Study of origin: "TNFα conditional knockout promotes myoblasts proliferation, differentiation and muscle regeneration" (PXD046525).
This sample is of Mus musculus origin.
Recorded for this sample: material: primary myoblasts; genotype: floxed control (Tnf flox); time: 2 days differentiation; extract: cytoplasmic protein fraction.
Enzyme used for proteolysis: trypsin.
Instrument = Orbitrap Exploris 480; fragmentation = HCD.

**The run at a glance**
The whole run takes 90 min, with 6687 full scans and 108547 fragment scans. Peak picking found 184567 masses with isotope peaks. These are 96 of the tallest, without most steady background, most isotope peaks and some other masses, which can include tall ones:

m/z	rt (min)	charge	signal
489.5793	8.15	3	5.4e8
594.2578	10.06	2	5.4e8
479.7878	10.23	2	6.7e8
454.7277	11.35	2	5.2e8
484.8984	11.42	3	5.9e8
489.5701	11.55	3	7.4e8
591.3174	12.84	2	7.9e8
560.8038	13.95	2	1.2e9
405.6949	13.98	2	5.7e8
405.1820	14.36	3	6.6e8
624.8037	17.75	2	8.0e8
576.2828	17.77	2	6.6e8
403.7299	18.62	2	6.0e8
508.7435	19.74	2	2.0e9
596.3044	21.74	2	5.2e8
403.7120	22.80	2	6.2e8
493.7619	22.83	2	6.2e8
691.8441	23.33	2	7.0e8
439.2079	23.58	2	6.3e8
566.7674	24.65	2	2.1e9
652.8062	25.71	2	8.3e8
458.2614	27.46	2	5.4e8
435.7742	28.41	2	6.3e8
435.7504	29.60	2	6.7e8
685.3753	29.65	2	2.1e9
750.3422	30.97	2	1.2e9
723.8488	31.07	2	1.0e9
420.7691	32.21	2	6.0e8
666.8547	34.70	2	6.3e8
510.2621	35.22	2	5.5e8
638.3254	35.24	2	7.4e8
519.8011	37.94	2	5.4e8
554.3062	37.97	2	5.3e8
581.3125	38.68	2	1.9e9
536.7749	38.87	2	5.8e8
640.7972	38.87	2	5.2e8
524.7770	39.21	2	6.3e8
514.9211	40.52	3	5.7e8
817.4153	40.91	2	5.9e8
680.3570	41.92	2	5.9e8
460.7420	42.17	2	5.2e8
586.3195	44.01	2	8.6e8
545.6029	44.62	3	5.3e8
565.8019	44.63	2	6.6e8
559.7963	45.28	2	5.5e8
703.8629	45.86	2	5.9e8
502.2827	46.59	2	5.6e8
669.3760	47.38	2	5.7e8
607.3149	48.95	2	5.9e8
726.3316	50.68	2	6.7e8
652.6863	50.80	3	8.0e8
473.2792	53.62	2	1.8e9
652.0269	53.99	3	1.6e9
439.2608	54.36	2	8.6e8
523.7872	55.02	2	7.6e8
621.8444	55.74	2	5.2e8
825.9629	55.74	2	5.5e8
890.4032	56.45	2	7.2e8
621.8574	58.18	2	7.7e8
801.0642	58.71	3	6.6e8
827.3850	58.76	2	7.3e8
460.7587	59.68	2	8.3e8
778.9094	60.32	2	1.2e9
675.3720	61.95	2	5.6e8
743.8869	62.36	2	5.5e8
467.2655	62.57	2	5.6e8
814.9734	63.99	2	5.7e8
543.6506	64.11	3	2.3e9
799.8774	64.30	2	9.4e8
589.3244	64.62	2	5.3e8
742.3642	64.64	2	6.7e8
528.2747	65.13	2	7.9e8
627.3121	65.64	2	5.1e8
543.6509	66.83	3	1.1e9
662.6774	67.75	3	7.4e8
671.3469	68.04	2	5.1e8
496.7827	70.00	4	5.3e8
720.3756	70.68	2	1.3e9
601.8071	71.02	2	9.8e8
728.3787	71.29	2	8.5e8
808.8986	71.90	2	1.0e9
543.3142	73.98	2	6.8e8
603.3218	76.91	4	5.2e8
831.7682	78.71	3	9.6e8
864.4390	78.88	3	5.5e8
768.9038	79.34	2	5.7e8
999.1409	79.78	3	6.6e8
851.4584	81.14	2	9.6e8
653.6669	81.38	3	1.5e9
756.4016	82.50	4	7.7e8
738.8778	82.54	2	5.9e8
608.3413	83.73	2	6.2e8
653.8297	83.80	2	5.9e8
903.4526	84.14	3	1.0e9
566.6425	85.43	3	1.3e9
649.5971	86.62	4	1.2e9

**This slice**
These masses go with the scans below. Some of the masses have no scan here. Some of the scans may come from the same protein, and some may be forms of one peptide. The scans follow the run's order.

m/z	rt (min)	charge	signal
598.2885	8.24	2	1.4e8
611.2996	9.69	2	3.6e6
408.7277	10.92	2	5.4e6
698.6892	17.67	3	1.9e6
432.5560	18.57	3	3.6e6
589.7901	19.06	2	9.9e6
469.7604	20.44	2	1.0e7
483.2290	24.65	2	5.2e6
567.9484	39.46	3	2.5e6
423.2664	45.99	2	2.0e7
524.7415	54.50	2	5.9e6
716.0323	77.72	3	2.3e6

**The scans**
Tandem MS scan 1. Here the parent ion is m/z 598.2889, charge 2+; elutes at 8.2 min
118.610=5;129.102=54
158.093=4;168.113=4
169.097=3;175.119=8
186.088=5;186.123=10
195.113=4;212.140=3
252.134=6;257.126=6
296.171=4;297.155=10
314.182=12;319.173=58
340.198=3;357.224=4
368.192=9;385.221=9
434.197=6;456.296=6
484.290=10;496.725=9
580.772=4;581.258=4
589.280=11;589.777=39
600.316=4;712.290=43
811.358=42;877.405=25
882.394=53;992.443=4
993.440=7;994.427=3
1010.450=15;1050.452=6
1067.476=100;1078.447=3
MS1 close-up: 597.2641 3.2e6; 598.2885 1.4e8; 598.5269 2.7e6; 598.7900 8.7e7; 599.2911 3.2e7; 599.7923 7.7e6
Fragment annotation: 175.119: y1 +R | 319.173: y3 +GS | 434.197: y4 +D | 712.290: y6 +DY | 811.358: y7 +V | 882.394: y8 +A | 1010.450: y9 +Q | 1067.476: y10 +G | 186.123: b2 +KG | 314.182: b3 +Q | 385.221: b4 +A | 484.290: b5 +V | 877.405: b8 +DYD | 158.093: y1-NH3 | 992.443: y9-H2O | 496.725: y9-H2O++ | 1050.452: y10-NH3 | 168.113: b2-H2O | 169.097: b2-NH3 | 296.171: b3-H2O | 297.155: b3-NH3 | 368.192: b4-NH3 | 357.224: a4 | 456.296: a5 | 589.280: parent-H2O++ | 589.777: parent-NH3++ | 186.088: int(GQ) | 257.126: int(GQA)
Potential peptides:
1. KGQAVDYDGSR: 0.99
From: Protein disulfide-isomerase A4 (Pdia4, P08003)

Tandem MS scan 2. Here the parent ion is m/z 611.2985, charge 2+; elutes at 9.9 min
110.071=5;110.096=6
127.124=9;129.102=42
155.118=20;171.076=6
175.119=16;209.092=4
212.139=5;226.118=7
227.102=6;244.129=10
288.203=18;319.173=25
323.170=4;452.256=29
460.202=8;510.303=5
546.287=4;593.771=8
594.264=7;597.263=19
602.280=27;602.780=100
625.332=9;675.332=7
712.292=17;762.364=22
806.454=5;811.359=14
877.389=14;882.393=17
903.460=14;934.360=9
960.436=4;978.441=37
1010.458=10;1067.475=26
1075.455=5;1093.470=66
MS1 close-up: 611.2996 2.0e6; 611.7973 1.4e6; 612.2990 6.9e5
Against scan 1, the neutral mass is about 26.02 Da heavier. The peaks in common include that scan's y1, y3, y6, y7, y8, y9 and y10. Shifted by that mass: scan 1's b2 to 212.139, b5 to 510.303.
Fragment annotation: 175.119: y1 +R | 319.173: y3 +GS | 597.263: y5 +YD | 712.292: y6 +D | 811.359: y7 +V | 882.393: y8 +A | 1010.458: y9 +Q | 1067.475: y10 +G | 155.118: b1 +[+26.0157]-K | 212.139: b2 +G | 510.303: b5 +QAV | 625.332: b6 +D | 960.436: b9 +YDG | 323.170: b3-NH3 | 127.124: a1 | 602.780: parent-NH3++
Potential peptides:
1. [+26.0157]-KGQAVDYDGSR: 0.90
From: Protein disulfide-isomerase A4 (Pdia4, P08003)

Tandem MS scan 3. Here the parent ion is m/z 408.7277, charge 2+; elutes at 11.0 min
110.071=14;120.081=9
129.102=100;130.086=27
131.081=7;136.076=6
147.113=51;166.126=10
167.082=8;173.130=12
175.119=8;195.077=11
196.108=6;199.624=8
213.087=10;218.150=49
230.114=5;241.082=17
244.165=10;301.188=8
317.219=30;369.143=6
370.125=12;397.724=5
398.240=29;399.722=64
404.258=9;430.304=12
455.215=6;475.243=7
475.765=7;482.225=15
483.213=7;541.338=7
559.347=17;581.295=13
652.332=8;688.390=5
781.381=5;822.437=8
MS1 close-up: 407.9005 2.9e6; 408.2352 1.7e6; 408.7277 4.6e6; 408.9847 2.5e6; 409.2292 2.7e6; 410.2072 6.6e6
Fragment annotation: 147.113: y1 +K | 218.150: y2 +A | 317.219: y3 +V | 430.304: y4 +I | 559.347: y5 +E | 688.390: y6 +E | 129.102: y1-H2O | 130.086: y1-NH3 | 541.338: y5-H2O | 241.082: b2-NH3 | 369.143: b3-H2O | 370.125: b3-NH3 | 482.225: b4-H2O | 483.213: b4-NH3 | 581.295: b5-H2O | 652.332: b6-H2O | 230.114: a2 | 399.722: parent-H2O++
Potential peptides:
1. QEEIVAK: 0.99
From: Protein disulfide-isomerase A4 (Pdia4, P08003)

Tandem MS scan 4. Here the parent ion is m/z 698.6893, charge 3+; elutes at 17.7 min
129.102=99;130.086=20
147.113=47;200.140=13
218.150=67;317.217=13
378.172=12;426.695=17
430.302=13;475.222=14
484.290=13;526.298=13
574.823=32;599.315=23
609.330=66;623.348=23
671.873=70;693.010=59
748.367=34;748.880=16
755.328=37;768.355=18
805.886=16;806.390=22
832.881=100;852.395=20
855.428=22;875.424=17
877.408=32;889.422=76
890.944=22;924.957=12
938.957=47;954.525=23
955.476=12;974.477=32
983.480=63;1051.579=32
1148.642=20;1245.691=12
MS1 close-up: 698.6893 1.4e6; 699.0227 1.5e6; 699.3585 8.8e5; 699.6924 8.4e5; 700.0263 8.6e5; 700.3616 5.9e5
Compared with scan 3, this peptide measures about 1277.61 Da heavier. Shared peaks include that scan's y1, y2, y3 and y4.
Fragment annotation: 147.113: y1 +K | 218.150: y2 +A | 317.217: y3 +V | 430.302: y4 +I | 609.330: y11++ | 748.367: y13++ +YD | 805.886: y14++ +D | 855.428: y15++ +V | 890.944: y16++ +A | 983.480: y18++ +GQ | 484.290: b5 | 599.315: b6 +D | 877.408: b8 +YD | 768.355: b14++ | 832.881: b15++ +E | 889.422: b16++ +I | 938.957: b17++ +V | 974.477: b18++ +A | 129.102: y1-H2O | 130.086: y1-NH3 | 200.140: y2-H2O | 693.010: parent-NH3+++ | 806.390: y14++ isotope
Potential peptides:
1. KGQAVDYDGSRTQEEIVAK: 0.99
From: Protein disulfide-isomerase A4 (Pdia4, P08003)

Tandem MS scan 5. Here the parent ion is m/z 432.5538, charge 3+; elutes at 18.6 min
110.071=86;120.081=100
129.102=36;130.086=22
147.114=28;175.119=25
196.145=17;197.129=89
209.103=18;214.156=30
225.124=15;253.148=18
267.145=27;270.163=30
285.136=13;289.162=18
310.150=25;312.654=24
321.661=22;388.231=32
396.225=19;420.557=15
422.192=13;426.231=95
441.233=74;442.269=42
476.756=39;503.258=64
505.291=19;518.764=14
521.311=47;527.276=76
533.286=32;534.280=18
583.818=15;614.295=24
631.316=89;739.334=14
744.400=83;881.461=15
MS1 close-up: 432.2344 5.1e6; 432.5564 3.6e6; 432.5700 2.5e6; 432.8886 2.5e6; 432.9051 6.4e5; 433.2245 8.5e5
Fragment annotation: 147.114: y1 +K | 442.269: y4 +E[-18.0106]IA | 270.163: y5++ +P | 285.136: b2 +FH | 422.192: b3 +H | 129.102: y1-H2O | 130.086: y1-NH3 | 521.311: y5-H2O | 739.334: b6-H2O | 110.071: immonium H | 120.081: immonium F
Potential peptides:
1. FHHTFSPE[-18.0106]IAK: 0.40
2. FHHT[-18.0106]FSPEIAK: 0.25
3. FHHTFS[-18.0106]PEIAK: 0.15
Positional isomers that this scan does not fully resolve.
From: Protein disulfide-isomerase A4 (Pdia4, P08003), if the peptide is right

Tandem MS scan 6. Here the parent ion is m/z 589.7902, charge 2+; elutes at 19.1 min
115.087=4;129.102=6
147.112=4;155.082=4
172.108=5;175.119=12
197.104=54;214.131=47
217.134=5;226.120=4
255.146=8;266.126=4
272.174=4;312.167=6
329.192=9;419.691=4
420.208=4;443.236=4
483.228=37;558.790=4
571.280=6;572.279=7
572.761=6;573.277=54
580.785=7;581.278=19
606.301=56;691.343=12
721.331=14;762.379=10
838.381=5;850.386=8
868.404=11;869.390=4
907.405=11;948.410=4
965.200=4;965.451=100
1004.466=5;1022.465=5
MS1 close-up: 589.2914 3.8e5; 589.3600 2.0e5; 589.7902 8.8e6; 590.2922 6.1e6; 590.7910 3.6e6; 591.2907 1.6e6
Fragment annotation: 175.119: y1 +R | 272.174: y2 +P | 329.192: y3 +G | 443.236: y4 +N | 606.301: y5 +Y | 721.331: y6 +D | 868.404: y7 +F | 965.451: y8 +P | 483.228: y8++ | 214.131: b2 +GR | 573.277: b5 +PFD | 850.386: b7 +YN | 907.405: b8 +G | 1004.466: b9 +P | 255.146: y2-NH3 | 312.167: y3-NH3 | 948.410: y8-NH3 | 197.104: b2-NH3 | 580.785: parent-H2O++ | 581.278: parent-NH3++ | 155.082: int(GP)
Potential peptides:
1. GRPFDYNGPR: 0.99
From: Protein disulfide-isomerase A4 (Pdia4, P08003)

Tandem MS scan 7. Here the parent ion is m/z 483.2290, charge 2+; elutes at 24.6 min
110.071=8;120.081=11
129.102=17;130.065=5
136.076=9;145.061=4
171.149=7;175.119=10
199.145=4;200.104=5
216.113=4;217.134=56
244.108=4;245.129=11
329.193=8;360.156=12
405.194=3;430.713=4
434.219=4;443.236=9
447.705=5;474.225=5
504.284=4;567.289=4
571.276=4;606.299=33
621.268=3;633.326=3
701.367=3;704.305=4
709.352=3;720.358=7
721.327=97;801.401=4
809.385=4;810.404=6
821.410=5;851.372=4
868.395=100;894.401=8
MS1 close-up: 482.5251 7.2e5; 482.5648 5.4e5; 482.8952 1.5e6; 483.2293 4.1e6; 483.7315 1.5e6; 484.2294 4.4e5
Against scan 6, this peptide measures about 213.12 Da lighter. The peaks in common include scan 6's y1, y3, y4, y5, y6 and y7. Shifted by that mass: that scan's b5 to 360.156 (b3 here).
Fragment annotation: 175.119: y1 +R | 329.193: y3 +GP | 443.236: y4 +N | 606.299: y5 +Y | 721.327: y6 +D | 868.395: y7 +F | 245.129: b2 +PF | 360.156: b3 +D | 704.305: y6-NH3 | 851.372: y7-NH3 | 217.134: a2 | 474.225: parent-H2O++ | 120.081: immonium F | 136.076: immonium Y
Potential peptides:
1. PFDYNGPR: 0.99
From: Protein disulfide-isomerase A4 (Pdia4, P08003)

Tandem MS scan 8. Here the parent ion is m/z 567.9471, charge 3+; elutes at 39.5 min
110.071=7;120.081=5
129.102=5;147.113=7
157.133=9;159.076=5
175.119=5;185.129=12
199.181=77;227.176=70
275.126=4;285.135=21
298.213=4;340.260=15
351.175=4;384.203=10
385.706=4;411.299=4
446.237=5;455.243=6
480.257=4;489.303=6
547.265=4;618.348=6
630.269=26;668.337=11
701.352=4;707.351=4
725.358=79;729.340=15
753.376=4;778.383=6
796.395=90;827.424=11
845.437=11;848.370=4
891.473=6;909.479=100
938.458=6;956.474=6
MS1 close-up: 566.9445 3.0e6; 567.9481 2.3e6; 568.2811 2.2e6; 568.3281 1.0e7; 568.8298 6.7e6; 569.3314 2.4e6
Fragment annotation: 147.113: y1 +K | 489.303: y5 | 618.348: y6 +E | 845.437: y9 +GST[-18.0106] | 285.135: b2 +FH | 384.203: b3 +V | 630.269: b5 +MD | 729.340: b6 +V | 129.102: y1-H2O | 385.706: y8-H2O++ | 827.424: y9-H2O | 956.474: y10-NH3 | 110.071: immonium H | 120.081: immonium F
Potential peptides:
1. FHVMDVQGST[-18.0106]EASAIK: 0.55
2. FHVMDVQGS[-18.0106]TEASAIK: 0.30
Positional isomers that this scan does not fully resolve.
From: Protein disulfide-isomerase A4 (Pdia4, P08003)

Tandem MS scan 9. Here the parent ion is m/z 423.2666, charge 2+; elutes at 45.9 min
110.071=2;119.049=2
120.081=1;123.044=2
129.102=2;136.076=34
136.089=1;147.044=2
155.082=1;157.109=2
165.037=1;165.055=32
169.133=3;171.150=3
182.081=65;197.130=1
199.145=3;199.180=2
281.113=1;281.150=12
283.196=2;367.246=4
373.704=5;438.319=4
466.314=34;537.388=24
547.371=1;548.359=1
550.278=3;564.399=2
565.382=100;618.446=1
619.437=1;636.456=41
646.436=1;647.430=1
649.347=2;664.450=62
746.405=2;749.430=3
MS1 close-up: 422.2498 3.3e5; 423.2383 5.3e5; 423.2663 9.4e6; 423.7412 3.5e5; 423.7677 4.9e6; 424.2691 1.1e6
Fragment annotation: 182.081: y1 +Y | 281.150: y2 +V | 367.246: b3 +RPL | 466.314: b4 +V | 565.382: b5 +V | 283.196: b5++ | 664.450: b6 +V | 547.371: b5-H2O | 548.359: b5-NH3 | 646.436: b6-H2O | 647.430: b6-NH3 | 438.319: a4 | 537.388: a5 | 636.456: a6 | 171.150: int(VV-CO) | 199.145: int(VV) | 136.076: immonium Y
Potential peptides:
1. RPLVVVY: 0.90
From: Protein disulfide-isomerase A4 (Pdia4, P08003)

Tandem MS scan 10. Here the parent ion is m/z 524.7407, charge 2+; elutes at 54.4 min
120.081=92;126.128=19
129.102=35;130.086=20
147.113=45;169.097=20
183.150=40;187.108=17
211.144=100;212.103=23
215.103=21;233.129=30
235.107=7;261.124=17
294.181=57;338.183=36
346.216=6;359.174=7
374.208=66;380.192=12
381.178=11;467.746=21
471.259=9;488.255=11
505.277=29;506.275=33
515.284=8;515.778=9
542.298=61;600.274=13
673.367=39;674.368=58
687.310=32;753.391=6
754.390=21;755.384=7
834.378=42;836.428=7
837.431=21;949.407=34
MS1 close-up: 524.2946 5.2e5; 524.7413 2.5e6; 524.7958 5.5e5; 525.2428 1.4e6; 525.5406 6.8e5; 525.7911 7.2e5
Fragment annotation: 338.183: y2 +YR | 600.274: y4 +FD | 687.310: y5 +S | 834.378: y6 +F | 949.407: y7 +D | 215.103: b2 +VD | 187.108: a2 | 120.081: immonium F
Potential peptides:
1. VDFSFDYR: 0.99
From: Protein disulfide-isomerase A4 (Pdia4, P08003)

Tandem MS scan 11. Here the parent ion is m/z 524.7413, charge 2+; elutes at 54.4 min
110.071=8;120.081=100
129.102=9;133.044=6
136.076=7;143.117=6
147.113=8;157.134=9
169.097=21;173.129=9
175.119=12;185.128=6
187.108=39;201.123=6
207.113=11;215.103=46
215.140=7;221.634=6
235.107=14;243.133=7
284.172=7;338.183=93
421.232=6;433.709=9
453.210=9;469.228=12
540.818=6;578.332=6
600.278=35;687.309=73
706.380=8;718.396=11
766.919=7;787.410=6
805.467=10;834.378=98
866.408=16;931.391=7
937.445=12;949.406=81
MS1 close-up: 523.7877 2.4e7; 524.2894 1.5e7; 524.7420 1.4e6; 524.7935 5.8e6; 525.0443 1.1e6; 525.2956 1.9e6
Same precursor as scan 10 and at about the same time. The peaks in common include scan 10's b2, y2, y4, y5, y6 and y7.
Fragment annotation: 175.119: y1 +R | 338.183: y2 +Y | 453.210: y3 +D | 600.278: y4 +F | 687.309: y5 +S | 834.378: y6 +F | 949.406: y7 +D | 215.103: b2 +VD | 931.391: y7-H2O | 187.108: a2 | 207.113: int(FS-CO) | 235.107: int(FS) | 120.081: immonium F | 136.076: immonium Y
Potential peptides:
1. VDFSFDYR: 0.99
From: Protein disulfide-isomerase A4 (Pdia4, P08003)

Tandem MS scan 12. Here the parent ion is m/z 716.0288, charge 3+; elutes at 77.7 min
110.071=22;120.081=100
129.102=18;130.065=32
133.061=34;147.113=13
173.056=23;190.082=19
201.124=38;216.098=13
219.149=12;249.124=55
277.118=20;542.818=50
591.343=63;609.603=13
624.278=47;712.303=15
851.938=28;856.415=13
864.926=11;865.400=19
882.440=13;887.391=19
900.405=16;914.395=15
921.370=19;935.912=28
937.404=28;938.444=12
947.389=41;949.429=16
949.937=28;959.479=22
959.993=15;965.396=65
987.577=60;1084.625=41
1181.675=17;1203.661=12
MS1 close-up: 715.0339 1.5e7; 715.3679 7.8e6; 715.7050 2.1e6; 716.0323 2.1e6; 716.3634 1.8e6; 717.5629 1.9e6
Fragment annotation: 147.113: y1 +K | 987.577: y9 | 1084.625: y10 +P | 542.818: y10++ | 1181.675: y11 +P | 591.343: y11++ | 851.938: y15++ | 959.479: y17++ +SQ | 965.396: b8 | 129.102: y1-H2O | 947.389: b8-H2O | 201.124: a2 | 937.404: a8
Potential peptides:
1. EVSQPDWTPPPEVTLSLTK with a sodium ion in place of a proton (+21.982 Da) (unlocalised): 0.40
From: Protein disulfide-isomerase A4 (Pdia4, P08003), if the peptide is right

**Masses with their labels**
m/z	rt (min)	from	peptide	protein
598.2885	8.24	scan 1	KGQAVDYDGSR	Pdia4
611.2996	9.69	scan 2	[+26.0157]-KGQAVDYDGSR	Pdia4
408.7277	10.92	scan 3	QEEIVAK	Pdia4
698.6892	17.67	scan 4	KGQAVDYDGSRTQEEIVAK	Pdia4
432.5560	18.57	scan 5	FHHTFSPE[-18.0106]IAK (only a guess)	Pdia4, if the peptide is right
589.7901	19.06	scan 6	GRPFDYNGPR	Pdia4
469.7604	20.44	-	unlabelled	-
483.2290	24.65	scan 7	PFDYNGPR	Pdia4
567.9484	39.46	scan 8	FHVMDVQGST[-18.0106]EASAIK (site uncertain)	Pdia4
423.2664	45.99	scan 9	RPLVVVY	Pdia4
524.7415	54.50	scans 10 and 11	VDFSFDYR	Pdia4
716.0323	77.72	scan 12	EVSQPDWTPPPEVTLSLTK, carrying a sodium ion in place of a proton (+21.982 Da) at an undetermined site (only a guess)	Pdia4, if the peptide is right

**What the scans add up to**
- Scans 1, 2, 3, 4, 6, 7, 8, 9, 10 and 11: 8 peptides of Protein disulfide-isomerase A4 (Pdia4, P08003). These scans cover residues 138-156, 254-263, 364-379, 405-411 and 414-421 of its 638 residues. Scans 5 and 12 may belong here too.